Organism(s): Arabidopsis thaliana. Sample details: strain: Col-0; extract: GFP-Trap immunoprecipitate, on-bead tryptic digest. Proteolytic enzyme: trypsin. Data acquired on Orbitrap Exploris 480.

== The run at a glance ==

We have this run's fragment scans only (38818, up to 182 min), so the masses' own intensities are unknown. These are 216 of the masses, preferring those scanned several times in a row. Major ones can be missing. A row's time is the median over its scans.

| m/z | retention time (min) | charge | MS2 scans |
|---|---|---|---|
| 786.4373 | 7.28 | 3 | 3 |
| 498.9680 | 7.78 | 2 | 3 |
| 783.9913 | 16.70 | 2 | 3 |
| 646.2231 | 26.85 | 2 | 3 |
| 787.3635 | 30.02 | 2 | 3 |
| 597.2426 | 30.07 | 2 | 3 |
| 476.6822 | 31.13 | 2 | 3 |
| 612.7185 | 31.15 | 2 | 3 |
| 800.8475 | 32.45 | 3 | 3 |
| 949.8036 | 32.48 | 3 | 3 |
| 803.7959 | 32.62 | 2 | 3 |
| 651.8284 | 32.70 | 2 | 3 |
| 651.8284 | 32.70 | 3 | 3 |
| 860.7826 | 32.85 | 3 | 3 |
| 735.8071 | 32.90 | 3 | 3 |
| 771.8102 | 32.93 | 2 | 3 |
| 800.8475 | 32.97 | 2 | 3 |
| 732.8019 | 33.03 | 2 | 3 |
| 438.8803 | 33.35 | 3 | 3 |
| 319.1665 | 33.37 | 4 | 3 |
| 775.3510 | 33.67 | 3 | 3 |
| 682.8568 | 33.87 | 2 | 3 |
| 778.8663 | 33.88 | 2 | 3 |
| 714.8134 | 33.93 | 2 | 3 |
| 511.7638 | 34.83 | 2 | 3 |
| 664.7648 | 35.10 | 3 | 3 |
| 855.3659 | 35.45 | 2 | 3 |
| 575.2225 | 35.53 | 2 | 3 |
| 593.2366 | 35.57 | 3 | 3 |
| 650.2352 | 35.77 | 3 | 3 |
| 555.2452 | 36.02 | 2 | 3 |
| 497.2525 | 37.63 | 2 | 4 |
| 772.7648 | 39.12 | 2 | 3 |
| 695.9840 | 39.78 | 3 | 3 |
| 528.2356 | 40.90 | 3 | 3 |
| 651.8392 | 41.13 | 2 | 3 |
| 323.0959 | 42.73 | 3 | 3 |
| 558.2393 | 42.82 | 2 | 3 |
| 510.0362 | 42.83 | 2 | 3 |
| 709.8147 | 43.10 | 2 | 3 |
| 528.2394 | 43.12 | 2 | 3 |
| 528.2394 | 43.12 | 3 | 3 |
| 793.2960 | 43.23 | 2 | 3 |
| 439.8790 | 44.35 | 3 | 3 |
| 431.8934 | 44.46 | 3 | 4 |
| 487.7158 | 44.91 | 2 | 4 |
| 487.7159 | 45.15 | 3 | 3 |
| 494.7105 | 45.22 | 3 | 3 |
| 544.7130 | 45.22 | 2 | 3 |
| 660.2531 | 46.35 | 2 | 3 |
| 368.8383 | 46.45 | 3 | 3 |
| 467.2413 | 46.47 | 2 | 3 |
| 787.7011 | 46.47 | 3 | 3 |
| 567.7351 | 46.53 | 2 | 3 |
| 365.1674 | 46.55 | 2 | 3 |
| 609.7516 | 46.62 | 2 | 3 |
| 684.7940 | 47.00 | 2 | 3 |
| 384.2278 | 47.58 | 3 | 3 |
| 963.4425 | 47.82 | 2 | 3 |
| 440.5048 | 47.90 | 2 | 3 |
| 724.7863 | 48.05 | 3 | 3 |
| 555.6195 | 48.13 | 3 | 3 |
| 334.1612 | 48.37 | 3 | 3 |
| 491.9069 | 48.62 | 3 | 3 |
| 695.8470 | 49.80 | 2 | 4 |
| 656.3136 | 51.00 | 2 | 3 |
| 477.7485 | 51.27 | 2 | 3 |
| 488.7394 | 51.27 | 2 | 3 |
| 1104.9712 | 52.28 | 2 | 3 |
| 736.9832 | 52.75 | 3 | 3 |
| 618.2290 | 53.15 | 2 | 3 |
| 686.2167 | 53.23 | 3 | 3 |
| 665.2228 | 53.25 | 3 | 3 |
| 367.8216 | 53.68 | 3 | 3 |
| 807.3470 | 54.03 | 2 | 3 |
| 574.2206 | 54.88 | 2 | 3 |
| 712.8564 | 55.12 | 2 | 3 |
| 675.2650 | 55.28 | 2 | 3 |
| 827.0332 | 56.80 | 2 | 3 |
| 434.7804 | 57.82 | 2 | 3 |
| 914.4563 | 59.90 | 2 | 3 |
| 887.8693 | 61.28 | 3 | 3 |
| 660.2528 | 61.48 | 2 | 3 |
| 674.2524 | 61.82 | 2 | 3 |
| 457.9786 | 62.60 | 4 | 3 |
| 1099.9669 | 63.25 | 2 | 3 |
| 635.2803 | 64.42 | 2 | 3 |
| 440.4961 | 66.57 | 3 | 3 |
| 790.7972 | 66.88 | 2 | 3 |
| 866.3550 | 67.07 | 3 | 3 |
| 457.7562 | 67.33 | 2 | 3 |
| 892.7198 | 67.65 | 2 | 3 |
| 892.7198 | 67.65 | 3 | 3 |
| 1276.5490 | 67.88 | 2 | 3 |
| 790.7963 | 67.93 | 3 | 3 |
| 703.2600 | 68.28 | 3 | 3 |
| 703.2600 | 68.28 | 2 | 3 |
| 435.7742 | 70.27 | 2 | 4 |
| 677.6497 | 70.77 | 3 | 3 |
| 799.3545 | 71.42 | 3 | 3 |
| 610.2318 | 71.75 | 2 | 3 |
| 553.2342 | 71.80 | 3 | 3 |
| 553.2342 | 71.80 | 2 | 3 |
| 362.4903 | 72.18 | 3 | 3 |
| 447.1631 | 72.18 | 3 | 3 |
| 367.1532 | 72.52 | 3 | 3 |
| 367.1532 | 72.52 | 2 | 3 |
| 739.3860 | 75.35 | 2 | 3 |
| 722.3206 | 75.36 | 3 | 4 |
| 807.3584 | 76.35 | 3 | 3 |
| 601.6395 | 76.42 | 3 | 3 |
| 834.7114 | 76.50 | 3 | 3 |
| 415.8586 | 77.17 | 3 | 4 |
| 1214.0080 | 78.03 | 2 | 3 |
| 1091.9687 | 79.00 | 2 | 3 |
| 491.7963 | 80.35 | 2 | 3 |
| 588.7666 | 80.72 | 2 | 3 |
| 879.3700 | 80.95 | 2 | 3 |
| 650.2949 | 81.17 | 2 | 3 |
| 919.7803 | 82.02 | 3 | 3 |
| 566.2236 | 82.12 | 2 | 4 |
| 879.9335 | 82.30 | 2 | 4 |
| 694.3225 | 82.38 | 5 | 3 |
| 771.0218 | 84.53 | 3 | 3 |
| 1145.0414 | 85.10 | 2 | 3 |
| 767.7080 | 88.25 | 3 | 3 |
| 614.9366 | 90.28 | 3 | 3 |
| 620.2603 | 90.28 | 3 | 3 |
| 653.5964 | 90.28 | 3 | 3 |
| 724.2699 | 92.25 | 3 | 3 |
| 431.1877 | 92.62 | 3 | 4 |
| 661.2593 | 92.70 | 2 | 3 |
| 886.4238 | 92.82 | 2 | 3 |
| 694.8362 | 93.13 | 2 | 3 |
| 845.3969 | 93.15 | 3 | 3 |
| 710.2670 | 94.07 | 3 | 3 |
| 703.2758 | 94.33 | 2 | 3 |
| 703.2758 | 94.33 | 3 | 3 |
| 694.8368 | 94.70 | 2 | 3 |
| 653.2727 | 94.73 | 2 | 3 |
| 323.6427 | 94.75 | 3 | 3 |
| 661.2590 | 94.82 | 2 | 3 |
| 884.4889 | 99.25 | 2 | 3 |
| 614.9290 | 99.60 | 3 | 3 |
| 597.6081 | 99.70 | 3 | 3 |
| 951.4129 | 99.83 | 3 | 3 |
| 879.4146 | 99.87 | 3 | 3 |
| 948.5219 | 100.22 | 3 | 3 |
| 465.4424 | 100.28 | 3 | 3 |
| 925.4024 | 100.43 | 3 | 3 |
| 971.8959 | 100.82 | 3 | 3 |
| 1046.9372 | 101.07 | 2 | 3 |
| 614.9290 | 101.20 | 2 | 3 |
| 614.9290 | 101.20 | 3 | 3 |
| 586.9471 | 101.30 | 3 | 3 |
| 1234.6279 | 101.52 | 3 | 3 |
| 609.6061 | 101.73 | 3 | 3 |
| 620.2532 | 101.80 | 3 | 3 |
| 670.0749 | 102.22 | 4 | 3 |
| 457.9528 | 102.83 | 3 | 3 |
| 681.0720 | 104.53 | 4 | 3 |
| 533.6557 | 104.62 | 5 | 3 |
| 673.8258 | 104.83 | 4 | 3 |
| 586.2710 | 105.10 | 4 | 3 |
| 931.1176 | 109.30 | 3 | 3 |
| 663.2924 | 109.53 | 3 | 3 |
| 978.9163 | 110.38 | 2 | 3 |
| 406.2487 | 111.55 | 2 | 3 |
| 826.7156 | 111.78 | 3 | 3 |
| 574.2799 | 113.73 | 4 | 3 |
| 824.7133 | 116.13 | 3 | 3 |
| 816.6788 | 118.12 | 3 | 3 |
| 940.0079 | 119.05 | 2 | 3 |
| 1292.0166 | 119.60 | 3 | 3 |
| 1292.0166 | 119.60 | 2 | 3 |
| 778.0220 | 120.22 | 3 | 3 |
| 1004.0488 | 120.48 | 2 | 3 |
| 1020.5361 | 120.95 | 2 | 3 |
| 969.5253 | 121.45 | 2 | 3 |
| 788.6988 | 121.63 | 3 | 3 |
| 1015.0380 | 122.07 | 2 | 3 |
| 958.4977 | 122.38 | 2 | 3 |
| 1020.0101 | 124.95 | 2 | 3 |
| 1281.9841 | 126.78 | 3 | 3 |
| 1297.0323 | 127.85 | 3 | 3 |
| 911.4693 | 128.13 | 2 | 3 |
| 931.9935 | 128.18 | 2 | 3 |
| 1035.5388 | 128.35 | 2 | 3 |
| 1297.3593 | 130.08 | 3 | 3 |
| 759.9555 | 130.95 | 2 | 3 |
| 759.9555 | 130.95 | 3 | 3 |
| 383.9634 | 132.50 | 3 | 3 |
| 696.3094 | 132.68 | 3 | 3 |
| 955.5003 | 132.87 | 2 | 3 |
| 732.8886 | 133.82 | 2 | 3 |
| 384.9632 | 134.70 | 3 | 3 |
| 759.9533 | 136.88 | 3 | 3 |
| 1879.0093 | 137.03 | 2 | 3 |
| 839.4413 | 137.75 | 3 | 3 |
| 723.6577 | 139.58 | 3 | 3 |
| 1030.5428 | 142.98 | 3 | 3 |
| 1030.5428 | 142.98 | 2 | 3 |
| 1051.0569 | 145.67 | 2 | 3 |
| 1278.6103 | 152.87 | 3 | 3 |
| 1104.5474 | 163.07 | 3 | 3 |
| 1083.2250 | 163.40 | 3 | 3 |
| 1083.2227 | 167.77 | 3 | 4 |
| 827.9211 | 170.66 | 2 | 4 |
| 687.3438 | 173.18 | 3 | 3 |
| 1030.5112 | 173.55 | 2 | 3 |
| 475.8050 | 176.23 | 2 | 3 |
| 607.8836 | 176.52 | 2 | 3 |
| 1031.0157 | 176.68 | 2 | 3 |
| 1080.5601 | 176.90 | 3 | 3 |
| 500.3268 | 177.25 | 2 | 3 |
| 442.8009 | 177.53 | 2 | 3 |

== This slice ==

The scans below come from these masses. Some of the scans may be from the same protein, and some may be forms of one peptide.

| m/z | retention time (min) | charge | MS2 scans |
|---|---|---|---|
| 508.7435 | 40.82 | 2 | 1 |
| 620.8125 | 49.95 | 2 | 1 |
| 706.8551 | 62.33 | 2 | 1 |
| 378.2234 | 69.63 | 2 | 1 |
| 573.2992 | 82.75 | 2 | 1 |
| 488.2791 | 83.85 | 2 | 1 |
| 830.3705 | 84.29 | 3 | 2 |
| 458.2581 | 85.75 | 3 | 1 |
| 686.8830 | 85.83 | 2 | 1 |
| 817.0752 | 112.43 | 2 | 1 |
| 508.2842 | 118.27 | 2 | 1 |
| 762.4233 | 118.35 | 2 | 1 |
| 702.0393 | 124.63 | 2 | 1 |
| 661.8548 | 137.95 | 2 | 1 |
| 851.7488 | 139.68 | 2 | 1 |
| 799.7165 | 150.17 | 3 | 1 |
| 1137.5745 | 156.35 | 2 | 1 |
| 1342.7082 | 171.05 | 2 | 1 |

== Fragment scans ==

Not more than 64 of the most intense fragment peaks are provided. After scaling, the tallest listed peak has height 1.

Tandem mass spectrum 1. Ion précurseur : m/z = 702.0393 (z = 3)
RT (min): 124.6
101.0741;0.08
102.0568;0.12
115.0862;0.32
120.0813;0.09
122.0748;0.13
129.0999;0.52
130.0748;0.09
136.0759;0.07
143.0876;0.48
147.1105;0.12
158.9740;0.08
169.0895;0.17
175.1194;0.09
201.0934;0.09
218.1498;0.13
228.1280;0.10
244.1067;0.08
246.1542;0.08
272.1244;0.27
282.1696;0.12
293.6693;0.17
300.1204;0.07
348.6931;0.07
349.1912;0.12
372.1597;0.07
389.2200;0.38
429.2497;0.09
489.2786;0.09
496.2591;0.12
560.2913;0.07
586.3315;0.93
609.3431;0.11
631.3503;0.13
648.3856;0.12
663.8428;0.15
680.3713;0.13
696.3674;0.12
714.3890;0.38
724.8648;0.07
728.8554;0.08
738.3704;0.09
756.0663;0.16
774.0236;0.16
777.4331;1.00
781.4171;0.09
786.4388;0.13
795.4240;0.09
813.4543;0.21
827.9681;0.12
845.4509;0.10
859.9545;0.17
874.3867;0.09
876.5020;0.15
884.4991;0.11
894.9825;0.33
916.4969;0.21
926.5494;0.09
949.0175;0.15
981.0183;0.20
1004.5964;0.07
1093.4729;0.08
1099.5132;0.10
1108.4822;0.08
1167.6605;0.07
Peptide matches:
* AAELM(ox)FEKYKVPALFMAK selected as M+1 - very strong
Source protein: Actin-related protein 4 (ARP4, Q84M92)
Peaks accounted for:
115.0862,a2
120.0813,Imm-F
136.0759,Imm-Y
147.1105,y1
218.1498,y2
272.1244,b3
349.1912,y3
389.2200,y7^2
429.2497,internal-PALF
496.2591,y4
560.2913,internal-PALFM
609.3431,y5
648.3856,y11^2
663.8428,b11^2
680.3713,precursor-64^3
777.4331,y7
786.4388,y13^2
795.4240,b14-18^2
859.9545,y14^2
876.5020,y8
884.4991,y15-64^2
916.4969,y15^2
949.0175,y16-64^2
981.0183,y16^2
1004.5964,y9
1099.5132,b9
1167.6605,y10

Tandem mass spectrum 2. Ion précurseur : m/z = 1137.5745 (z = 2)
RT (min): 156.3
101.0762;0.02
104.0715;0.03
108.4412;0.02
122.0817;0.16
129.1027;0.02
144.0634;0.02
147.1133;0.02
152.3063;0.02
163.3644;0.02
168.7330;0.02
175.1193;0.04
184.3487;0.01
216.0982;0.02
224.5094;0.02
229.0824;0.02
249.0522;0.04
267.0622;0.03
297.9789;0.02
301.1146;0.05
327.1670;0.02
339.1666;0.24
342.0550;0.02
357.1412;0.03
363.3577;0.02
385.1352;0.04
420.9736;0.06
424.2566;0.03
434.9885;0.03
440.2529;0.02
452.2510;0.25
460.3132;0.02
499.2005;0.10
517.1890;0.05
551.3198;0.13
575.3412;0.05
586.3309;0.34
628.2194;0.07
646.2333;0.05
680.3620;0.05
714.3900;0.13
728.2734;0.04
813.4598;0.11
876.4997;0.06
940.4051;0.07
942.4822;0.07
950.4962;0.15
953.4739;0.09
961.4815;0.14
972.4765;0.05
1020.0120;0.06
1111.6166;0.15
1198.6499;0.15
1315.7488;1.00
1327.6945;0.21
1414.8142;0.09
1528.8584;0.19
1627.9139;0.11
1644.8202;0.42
Peptide matches:
* EDTNGEVNVPSAALTSIDSLIK selected as M+1 - strong
Source protein: SWI/SNF complex subunit SWI3C (SWI3C, Q9XI07)
Peaks accounted for:
129.1027,y1-18
147.1133,y1
301.1146,internal-NGE
327.1670,internal-PSAA
440.2529,internal-PSAAL
460.3132,y4
517.1890,b5
575.3412,y5
628.2194,b6-18
646.2333,b6
728.2734,b7-17
876.4997,y8
940.4051,b9-18
1315.7488,y13
1414.8142,y14
1528.8584,y15
1627.9139,y16

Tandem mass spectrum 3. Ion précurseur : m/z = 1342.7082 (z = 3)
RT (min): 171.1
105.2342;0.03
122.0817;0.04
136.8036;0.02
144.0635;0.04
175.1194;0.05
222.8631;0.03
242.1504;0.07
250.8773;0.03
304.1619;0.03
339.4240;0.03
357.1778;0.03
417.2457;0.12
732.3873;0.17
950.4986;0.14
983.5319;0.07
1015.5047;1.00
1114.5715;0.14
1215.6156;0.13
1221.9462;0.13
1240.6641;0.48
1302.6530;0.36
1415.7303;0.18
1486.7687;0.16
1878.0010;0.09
Peptide matches:
* AGLIGETRGQGSLPALENISFGQLQALSTVPADSLDLER selected as M+2 - strong
Source protein: SWI/SNF complex subunit SWI3C (SWI3C, Q9XI07)
Peaks accounted for:
175.1194,y1
242.1504,b3
304.1619,y2
357.1778,internal-LEN
417.2457,y3
732.3873,y6
983.5319,b10
1015.5047,y9
1114.5715,y10
1215.6156,y11
1240.6641,b13
1302.6530,y12
1415.7303,y13
1486.7687,y14
1878.0010,b19

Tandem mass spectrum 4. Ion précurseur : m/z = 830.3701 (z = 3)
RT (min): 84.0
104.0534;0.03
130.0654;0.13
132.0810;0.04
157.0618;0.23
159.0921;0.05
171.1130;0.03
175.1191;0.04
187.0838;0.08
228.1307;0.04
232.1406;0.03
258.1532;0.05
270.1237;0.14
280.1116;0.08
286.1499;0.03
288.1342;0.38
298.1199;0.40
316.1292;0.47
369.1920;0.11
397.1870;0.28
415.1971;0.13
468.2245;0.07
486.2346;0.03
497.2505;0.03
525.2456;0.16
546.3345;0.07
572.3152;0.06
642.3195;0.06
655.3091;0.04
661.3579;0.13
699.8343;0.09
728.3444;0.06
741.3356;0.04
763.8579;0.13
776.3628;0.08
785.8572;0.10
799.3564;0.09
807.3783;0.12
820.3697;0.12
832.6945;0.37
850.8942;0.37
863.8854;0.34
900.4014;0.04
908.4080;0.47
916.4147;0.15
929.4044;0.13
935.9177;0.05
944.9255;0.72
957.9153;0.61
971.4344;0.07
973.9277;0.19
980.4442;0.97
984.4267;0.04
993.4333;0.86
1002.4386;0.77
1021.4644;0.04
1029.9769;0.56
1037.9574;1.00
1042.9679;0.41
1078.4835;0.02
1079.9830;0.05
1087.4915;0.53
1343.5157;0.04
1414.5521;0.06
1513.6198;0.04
Peptide matches: none found

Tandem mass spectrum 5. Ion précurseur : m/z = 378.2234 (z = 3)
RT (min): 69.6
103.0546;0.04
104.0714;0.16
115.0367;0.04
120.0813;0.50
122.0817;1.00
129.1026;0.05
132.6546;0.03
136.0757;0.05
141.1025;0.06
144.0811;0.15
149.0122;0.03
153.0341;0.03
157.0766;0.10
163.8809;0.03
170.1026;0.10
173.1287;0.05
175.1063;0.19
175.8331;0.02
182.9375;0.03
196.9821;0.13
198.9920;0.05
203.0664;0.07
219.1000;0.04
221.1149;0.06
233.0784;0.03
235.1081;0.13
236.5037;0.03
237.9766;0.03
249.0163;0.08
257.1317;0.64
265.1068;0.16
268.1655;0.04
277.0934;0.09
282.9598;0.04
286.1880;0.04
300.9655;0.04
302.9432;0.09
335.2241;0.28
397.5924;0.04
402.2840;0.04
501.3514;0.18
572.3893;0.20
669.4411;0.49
Peptide matches:
* ISDFPAVVKR selected as M+1 - strong
Source protein: SWI/SNF complex subunit SWI3C (SWI3C, Q9XI07)
Peaks accounted for:
120.0813,Imm-F
173.1287,a2
268.1655,internal-PAV
286.1880,y2-17
335.2241,y6^2
402.2840,y3
501.3514,y4
572.3893,y5
669.4411,y6

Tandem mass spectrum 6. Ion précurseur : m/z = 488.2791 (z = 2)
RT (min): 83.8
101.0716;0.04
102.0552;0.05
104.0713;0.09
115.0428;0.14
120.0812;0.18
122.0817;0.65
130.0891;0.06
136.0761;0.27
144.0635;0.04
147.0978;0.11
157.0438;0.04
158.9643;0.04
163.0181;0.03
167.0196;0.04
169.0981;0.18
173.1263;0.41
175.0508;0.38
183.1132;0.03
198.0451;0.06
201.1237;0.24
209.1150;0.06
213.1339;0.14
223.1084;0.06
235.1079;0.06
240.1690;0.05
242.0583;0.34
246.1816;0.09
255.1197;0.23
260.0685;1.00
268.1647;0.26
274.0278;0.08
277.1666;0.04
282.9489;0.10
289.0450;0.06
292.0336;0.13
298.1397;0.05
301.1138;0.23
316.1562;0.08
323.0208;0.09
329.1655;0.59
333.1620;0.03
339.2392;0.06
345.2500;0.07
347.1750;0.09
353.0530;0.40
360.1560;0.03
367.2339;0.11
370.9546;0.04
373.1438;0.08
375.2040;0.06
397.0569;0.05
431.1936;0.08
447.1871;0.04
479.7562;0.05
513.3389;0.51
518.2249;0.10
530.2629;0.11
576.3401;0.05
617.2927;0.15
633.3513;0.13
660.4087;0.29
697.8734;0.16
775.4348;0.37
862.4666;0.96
Peptide matches:
* ISDFPAVVK - very strong
Source protein: SWI/SNF complex subunit SWI3C (SWI3C, Q9XI07)
Peaks accounted for:
120.0812,Imm-F
173.1263,a2
183.1132,b2-18
201.1237,b2
246.1816,y2
268.1647,internal-PAV
298.1397,b3-18
345.2500,y3
360.1560,internal-DFP
367.2339,internal-PAVV
431.1936,internal-DFPA
447.1871,internal-SDFP
513.3389,y5
660.4087,y6
775.4348,y7
862.4666,y8

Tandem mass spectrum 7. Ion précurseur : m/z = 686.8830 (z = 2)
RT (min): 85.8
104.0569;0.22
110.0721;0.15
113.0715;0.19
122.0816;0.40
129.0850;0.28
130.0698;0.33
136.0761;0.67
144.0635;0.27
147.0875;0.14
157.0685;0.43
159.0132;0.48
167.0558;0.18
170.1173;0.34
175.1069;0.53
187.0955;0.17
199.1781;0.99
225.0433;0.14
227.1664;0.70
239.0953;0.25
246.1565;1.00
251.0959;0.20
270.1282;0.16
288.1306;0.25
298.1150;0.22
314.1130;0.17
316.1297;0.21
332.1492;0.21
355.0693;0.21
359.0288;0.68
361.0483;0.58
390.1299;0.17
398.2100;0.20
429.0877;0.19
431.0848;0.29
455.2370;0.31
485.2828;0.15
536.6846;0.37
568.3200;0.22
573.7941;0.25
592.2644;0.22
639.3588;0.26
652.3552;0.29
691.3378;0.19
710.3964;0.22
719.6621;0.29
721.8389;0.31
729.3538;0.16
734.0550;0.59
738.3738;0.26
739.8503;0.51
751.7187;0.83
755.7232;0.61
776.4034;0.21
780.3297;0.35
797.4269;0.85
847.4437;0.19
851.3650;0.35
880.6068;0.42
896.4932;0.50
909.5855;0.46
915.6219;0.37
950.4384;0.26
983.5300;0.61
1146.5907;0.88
Peptide matches:
* LIYSVSAALGHNK - very strong
Source protein: Histone deacetylase 14, chloroplastic (HDA14, Q941D6)
Peaks accounted for:
110.0721,Imm-H
136.0761,Imm-Y
199.1781,a2
398.2100,y3
455.2370,y4
568.3200,y5
573.7941,y11^2
639.3588,y6
710.3964,y7
797.4269,y8
896.4932,y9
983.5300,y10
1146.5907,y11

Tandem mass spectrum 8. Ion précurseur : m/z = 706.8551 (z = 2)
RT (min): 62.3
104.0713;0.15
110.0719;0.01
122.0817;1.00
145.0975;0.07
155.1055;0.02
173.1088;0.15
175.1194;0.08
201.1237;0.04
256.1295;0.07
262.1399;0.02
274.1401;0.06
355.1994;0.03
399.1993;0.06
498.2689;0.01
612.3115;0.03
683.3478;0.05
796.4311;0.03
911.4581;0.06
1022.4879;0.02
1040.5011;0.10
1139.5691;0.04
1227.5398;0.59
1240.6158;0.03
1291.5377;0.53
Peptide matches:
* TATVEDIANVHDK - very strong
Source protein: Histone deacetylase 14, chloroplastic (HDA14, Q941D6)
Peaks accounted for:
110.0719,Imm-H
145.0975,a2
256.1295,b3-18
262.1399,y2
274.1401,b3
355.1994,b4-18
399.1993,y3
498.2689,y4
612.3115,y5
683.3478,y6
796.4311,y7
911.4581,y8
1022.4879,y9-18
1040.5011,y9
1139.5691,y10
1240.6158,y11

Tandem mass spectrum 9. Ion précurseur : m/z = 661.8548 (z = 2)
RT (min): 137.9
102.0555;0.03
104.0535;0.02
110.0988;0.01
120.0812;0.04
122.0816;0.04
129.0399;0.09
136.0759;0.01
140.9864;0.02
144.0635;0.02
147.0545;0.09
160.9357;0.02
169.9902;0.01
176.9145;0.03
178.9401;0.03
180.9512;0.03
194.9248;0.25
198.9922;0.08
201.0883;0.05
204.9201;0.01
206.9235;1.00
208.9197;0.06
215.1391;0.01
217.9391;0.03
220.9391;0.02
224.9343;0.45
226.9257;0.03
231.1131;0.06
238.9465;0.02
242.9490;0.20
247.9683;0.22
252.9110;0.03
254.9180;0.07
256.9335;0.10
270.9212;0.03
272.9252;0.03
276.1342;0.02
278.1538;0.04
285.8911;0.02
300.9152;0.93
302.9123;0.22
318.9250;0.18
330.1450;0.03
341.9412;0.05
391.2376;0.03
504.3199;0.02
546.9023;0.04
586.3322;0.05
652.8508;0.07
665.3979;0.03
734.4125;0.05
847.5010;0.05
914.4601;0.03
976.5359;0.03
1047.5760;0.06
Peptide matches:
* QFAEIETLLMK - strong
Source protein: SWI/SNF complex subunit SWI3C (SWI3C, Q9XI07)
Peaks accounted for:
102.0555,Imm-E
104.0535,Imm-M
120.0812,Imm-F
276.1342,b2
278.1538,y2
330.1450,b3-17
391.2376,y3
504.3199,y4
652.8508,precursor-18^2
734.4125,y6
847.5010,y7
914.4601,b8-18
976.5359,y8
1047.5760,y9

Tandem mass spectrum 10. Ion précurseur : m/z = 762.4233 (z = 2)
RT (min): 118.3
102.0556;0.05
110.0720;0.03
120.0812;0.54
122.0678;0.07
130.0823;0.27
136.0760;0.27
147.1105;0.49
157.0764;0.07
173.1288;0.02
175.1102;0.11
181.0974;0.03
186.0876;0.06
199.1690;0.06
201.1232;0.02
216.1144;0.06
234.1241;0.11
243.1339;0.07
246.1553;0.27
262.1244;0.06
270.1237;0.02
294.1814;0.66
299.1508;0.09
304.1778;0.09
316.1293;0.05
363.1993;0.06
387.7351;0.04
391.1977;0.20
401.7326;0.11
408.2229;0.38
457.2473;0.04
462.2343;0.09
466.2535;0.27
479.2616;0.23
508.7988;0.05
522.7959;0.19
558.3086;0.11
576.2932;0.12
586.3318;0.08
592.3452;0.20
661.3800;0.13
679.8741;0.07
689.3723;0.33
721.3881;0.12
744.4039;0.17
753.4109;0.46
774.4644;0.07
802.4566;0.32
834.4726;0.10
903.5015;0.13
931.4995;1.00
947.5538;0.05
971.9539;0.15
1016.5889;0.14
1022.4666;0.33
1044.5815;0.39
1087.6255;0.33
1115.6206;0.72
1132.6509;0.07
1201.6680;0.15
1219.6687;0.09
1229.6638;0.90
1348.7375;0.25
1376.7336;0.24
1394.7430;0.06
Peptide matches:
* FRGSQILELANFK selected as M+1 - very strong
Source protein: Histone deacetylase 14, chloroplastic (HDA14, Q941D6)
Peaks accounted for:
102.0556,Imm-E
120.0812,Imm-F
147.1105,y1
186.0876,internal-AN
243.1339,internal-LE
294.1814,y2
304.1778,b2
391.1977,y3-17
401.7326,b7^2
408.2229,y3
457.2473,b8-18^2
462.2343,y4-17
466.2535,b8^2
479.2616,y4
522.7959,b9^2
558.3086,b10^2
576.2932,b5
592.3452,y5
661.3800,a6
689.3723,b6
721.3881,y6
753.4109,precursor-17^2
774.4644,a7
802.4566,b7
834.4726,y7
903.5015,a8
931.4995,b8
947.5538,y8
1016.5889,a9
1044.5815,b9
1087.6255,a10
1115.6206,b10
1201.6680,y11-18
1219.6687,y11
1229.6638,b11
1348.7375,a12
1376.7336,b12

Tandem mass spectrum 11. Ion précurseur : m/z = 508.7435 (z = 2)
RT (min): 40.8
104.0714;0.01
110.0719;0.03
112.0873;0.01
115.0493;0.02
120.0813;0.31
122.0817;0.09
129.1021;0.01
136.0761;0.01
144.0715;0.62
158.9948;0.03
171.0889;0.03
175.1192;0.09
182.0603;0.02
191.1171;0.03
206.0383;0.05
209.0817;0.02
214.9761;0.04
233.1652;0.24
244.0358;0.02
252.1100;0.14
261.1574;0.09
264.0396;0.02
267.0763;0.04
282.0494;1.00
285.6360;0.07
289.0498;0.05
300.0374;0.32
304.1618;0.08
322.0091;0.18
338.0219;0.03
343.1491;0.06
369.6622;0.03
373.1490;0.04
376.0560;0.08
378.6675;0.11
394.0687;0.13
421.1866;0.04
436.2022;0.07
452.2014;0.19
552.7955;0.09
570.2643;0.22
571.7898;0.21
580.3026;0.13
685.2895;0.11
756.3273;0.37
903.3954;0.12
Peptide matches:
* LFADHEER - very strong
Source protein: SWI/SNF complex subunit SWI3C (SWI3C, Q9XI07)
Peaks accounted for:
110.0719,Imm-H
112.0873,Imm-R-17
120.0813,Imm-F
175.1192,y1
233.1652,a2
261.1574,b2
285.6360,y4^2
304.1618,y2
343.1491,y5^2
369.6622,y6-18^2
378.6675,y6^2
452.2014,y7^2
570.2643,y4
685.2895,y5
756.3273,y6
903.3954,y7

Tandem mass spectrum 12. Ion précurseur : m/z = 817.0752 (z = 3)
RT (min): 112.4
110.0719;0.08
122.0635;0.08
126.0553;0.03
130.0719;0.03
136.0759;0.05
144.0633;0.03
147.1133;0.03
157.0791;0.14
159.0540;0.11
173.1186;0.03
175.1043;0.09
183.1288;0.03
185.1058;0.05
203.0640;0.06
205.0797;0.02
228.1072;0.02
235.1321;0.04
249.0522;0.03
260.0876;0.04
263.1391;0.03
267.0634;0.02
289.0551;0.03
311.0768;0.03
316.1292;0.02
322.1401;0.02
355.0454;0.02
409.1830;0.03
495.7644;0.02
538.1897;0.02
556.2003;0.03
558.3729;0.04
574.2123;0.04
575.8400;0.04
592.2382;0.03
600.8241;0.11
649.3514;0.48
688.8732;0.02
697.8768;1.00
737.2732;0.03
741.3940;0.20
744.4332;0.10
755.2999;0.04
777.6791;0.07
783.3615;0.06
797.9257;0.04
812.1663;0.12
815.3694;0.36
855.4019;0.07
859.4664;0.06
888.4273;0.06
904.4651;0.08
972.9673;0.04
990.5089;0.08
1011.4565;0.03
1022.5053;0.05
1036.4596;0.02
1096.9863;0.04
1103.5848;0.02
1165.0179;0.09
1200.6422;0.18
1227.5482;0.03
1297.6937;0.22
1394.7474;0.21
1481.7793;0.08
Peptide matches:
* SDGSSSAYVISPPPIMDGEGVVKR selected as M+1 - very strong
Source protein: SWI/SNF complex subunit SWI3C (SWI3C, Q9XI07)
Peaks accounted for:
136.0759,Imm-Y
203.0640,b2
260.0876,b3
263.1391,internal-YV
322.1401,internal-SAY
558.3729,y5
574.2123,b7-18
600.8241,y11^2
649.3514,y12^2
688.8732,y13-18^2
697.8768,y13^2
737.2732,b8-18
741.3940,y14^2
744.4332,y7
859.4664,y8
990.5089,y9
1036.4596,b11-18
1103.5848,y10
1200.6422,y11
1297.6937,y12
1394.7474,y13
1481.7793,y14

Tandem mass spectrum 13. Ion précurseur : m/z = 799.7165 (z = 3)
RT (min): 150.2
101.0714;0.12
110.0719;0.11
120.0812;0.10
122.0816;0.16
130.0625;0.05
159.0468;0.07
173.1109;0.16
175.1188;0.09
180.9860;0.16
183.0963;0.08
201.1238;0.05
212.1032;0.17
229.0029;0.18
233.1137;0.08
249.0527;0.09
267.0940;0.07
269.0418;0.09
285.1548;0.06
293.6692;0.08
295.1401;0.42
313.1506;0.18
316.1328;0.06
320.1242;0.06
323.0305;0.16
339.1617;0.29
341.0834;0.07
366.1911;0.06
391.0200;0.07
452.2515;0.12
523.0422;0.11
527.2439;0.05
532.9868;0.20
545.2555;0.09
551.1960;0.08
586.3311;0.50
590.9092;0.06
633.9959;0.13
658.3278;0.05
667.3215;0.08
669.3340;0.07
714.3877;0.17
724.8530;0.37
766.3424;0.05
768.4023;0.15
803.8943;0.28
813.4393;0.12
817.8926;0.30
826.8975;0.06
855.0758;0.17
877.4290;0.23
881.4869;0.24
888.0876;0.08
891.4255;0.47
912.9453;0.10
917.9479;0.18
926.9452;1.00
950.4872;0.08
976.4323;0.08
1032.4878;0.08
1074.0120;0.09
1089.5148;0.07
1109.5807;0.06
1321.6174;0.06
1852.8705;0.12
Peptide matches:
* FGDLVHVLPMHSDWFAPNTVD - very strong
Source protein: SWI/SNF complex subunit SWI3C (SWI3C, Q9XI07)
Peaks accounted for:
110.0719,Imm-H
120.0812,Imm-F
233.1137,y2
295.1401,internal-PNT-18
313.1506,internal-PNT
320.1242,b3
527.2439,y5-18
545.2555,y5
658.3278,b12-18^2
669.3340,b6
724.8530,b13^2
768.4023,b7
817.8926,b14^2
881.4869,b8
891.4255,b15^2
917.9479,b16-18^2
926.9452,b16^2
1032.4878,b18^2
1074.0120,b19-18^2
1109.5807,b10
1852.8705,b16

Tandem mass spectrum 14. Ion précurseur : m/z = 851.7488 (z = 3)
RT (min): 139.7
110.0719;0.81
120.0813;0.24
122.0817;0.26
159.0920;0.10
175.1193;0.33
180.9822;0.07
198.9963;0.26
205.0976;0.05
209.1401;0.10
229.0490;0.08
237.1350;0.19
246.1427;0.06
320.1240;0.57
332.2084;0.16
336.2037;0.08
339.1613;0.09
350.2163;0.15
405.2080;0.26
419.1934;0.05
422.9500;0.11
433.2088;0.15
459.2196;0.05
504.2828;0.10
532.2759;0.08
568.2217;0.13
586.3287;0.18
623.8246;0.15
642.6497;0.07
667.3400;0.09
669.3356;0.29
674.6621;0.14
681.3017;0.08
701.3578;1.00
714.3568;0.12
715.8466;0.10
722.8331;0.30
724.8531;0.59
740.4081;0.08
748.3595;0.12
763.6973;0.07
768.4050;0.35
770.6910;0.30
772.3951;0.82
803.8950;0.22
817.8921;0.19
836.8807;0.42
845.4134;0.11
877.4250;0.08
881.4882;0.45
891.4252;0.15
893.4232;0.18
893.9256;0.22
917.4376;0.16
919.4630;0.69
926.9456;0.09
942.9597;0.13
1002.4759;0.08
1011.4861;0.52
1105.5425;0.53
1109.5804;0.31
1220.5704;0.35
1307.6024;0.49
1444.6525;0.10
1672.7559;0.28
Against scan 13, the neutral mass is about 156.10 Da heavier. Shared peaks include scan 13's b6, b7, b8, b10, b13^2, b14^2, b15^2 and b16^2. Shifted by that mass: that scan's y5 to 701.3578 (y6 here).
Peptide matches:
* FGDLVHVLPMHSDWFAPNTVDR - very strong
Source protein: SWI/SNF complex subunit SWI3C (SWI3C, Q9XI07)
Peaks accounted for:
110.0719,Imm-H
120.0813,Imm-F
159.0920,Imm-W
175.1193,y1
205.0976,b2
209.1401,internal-VH-28
237.1350,internal-VH
320.1240,b3
336.2037,internal-VHV
350.2163,internal-LVH
433.2088,b4
504.2828,a5
532.2759,b5
568.2217,internal-PMHSD
623.8246,b11^2
667.3400,b12^2
669.3356,b6
701.3578,y6
715.8466,b13-18^2
722.8331,y12^2
724.8531,b13^2
740.4081,a7
768.4050,b7
772.3951,y7
817.8921,b14^2
836.8807,y14^2
881.4882,b8
891.4252,b15^2
893.4232,y15^2
893.9256,y15^2 M+1
919.4630,y8
926.9456,b16^2
942.9597,y16^2
1002.4759,y17-18^2
1011.4861,y17^2
1105.5425,y9
1109.5804,b10
1220.5704,y10
1307.6024,y11
1444.6525,y12
1672.7559,y14

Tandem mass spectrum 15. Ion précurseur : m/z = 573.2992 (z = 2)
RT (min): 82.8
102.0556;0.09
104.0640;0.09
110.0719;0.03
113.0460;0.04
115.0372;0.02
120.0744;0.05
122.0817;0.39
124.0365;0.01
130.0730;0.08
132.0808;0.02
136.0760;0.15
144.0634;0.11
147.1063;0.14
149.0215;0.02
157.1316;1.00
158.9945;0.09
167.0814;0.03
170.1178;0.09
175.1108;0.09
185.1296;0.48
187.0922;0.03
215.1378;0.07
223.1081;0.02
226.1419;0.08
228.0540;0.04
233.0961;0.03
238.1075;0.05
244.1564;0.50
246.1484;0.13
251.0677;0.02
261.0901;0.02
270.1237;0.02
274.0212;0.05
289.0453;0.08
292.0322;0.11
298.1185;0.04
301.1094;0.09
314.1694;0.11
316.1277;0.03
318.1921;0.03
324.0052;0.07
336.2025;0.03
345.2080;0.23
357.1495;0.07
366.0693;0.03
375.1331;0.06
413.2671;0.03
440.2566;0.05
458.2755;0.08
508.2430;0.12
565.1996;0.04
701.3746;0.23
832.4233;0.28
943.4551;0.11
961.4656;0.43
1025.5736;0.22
Peptide matches:
* ALEMNELTPK - weak
Source protein: Histone deacetylase 14, chloroplastic (HDA14, Q941D6), if the peptide is right
Peaks accounted for:
102.0556,Imm-E
157.1316,a2
185.1296,b2
215.1378,internal-LT
233.0961,internal-EM-28
261.0901,internal-EM
314.1694,b3
345.2080,y3
375.1331,internal-EMN
701.3746,y6
832.4233,y7
943.4551,y8-18
961.4656,y8

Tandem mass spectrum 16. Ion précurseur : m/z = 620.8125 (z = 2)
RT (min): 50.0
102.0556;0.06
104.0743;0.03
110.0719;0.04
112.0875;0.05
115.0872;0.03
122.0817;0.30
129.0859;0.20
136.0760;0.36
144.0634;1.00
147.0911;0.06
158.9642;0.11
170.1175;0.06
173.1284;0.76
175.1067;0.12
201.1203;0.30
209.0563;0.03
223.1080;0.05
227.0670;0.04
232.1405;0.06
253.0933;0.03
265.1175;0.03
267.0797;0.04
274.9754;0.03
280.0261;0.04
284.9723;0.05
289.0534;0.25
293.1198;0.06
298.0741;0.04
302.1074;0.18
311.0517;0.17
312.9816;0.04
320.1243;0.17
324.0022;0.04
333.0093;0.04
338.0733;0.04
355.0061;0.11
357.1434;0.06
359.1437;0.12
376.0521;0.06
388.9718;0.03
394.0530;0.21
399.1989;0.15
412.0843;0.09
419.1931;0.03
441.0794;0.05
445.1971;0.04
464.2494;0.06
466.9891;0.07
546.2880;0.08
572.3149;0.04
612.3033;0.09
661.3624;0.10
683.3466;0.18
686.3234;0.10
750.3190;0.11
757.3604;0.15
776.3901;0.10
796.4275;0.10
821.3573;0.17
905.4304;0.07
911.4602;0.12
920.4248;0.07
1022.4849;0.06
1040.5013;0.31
Against scan 8, this peptide measures about 172.09 Da lighter. The peaks in common include that scan's y3, y5, y6, y7, y8 and y9.
Peptide matches:
* TVEDIANVHDK - very strong
Source protein: Histone deacetylase 14, chloroplastic (HDA14, Q941D6)
Peaks accounted for:
102.0556,Imm-E
110.0719,Imm-H
173.1284,a2
201.1203,b2
399.1989,y3
445.1971,b4
612.3033,y5
683.3466,y6
796.4275,y7
911.4602,y8
1022.4849,y9-18
1040.5013,y9

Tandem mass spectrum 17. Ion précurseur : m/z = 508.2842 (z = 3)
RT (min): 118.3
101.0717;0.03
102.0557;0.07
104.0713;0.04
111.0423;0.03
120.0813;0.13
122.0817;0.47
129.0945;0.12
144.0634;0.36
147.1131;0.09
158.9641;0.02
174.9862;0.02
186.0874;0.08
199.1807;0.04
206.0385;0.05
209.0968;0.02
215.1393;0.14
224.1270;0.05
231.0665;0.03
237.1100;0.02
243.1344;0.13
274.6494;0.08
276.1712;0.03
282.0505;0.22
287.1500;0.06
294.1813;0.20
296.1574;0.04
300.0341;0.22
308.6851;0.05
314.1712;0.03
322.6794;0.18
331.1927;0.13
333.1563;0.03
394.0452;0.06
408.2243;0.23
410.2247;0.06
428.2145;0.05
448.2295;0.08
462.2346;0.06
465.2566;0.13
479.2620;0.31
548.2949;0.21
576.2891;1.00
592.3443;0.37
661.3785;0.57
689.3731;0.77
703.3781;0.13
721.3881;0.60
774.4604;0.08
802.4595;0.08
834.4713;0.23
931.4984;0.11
Peptide matches:
* FRGSQILELANFK - very strong
Source protein: Histone deacetylase 14, chloroplastic (HDA14, Q941D6)
Peaks accounted for:
101.0717,Imm-Q
102.0557,Imm-E
120.0813,Imm-F
147.1131,y1
186.0874,internal-AN
215.1393,internal-LE-28
243.1344,internal-LE
276.1712,y2-18
287.1500,b2-17
294.1813,y2
314.1712,internal-ELA
333.1563,internal-ANF
408.2243,y3
428.2145,internal-ELAN
448.2295,b4
462.2346,y4-17
479.2620,y4
548.2949,a5
576.2891,b5
592.3443,y5
661.3785,a6
689.3731,b6
703.3781,y6-18
721.3881,y6
774.4604,a7
802.4595,b7
834.4713,y7
931.4984,b8

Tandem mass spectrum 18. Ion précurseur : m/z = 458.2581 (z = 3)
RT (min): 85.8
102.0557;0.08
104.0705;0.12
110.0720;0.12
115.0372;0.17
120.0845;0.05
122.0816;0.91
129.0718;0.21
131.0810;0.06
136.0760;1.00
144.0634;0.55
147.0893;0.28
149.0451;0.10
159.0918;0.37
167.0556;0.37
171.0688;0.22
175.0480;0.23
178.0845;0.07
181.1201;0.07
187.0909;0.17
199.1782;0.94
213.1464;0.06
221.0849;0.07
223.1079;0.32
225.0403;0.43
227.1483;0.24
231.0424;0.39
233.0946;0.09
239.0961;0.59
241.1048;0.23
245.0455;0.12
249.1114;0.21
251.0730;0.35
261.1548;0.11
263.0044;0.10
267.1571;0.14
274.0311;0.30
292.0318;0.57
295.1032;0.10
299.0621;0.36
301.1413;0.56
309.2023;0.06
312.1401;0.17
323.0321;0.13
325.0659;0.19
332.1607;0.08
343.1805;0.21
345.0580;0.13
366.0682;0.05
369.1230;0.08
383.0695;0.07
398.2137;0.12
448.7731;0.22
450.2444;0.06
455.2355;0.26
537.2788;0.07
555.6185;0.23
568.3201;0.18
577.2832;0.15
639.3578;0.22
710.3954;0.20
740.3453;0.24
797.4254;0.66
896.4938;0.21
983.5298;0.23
Same neutral mass as scan 7, at another charge and at about the same time. The peaks in common include that scan's y3, y4, y5, y6, y7, y8, y9 and y10.
Peptide matches:
* LIYSVSAALGHNK - very strong
Source protein: Histone deacetylase 14, chloroplastic (HDA14, Q941D6)
Peaks accounted for:
110.0720,Imm-H
131.0810,y2^2
136.0760,Imm-Y
199.1782,a2
261.1548,y2
398.2137,y3
455.2355,y4
568.3201,y5
639.3578,y6
710.3954,y7
797.4254,y8
896.4938,y9
983.5298,y10

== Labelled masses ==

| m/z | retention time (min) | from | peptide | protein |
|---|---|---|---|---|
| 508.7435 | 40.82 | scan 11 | LFADHEER | SWI3C |
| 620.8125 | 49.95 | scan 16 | TVEDIANVHDK | HDA14 |
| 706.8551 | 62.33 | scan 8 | TATVEDIANVHDK | HDA14 |
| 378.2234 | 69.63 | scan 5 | ISDFPAVVKR selected as M+1 | SWI3C |
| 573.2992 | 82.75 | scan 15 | ALEMNELTPK (only a guess) | HDA14, if the peptide is right |
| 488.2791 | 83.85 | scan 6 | ISDFPAVVK | SWI3C |
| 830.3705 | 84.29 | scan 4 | unassigned | - |
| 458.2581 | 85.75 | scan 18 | LIYSVSAALGHNK | HDA14 |
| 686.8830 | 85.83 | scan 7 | LIYSVSAALGHNK | HDA14 |
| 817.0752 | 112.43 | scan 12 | SDGSSSAYVISPPPIMDGEGVVKR selected as M+1 | SWI3C |
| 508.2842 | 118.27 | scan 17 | FRGSQILELANFK | HDA14 |
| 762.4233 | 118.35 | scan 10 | FRGSQILELANFK selected as M+1 | HDA14 |
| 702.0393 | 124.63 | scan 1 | AAELM(ox)FEKYKVPALFMAK selected as M+1 | ARP4 |
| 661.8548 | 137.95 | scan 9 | QFAEIETLLMK | SWI3C |
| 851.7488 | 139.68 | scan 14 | FGDLVHVLPMHSDWFAPNTVDR | SWI3C |
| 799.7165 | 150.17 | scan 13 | FGDLVHVLPMHSDWFAPNTVD | SWI3C |
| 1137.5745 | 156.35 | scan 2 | EDTNGEVNVPSAALTSIDSLIK selected as M+1 | SWI3C |
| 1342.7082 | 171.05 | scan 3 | AGLIGETRGQGSLPALENISFGQLQALSTVPADSLDLER selected as M+2 | SWI3C |

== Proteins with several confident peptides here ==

- Scans 2, 3, 5, 6, 9, 11, 12, 13 and 14: 9 peptides of SWI/SNF complex subunit SWI3C (SWI3C, Q9XI07). These scans cover residues 81-90, 108-192, 284-305, 596-603 and 626-636 of its 807 residues.
- Scans 7, 8, 10, 16, 17 and 18: 4 peptides of Histone deacetylase 14, chloroplastic (HDA14, Q941D6). These scans cover residues 65-77 and 103-128 of its 423 residues. Scan 15 may belong here too.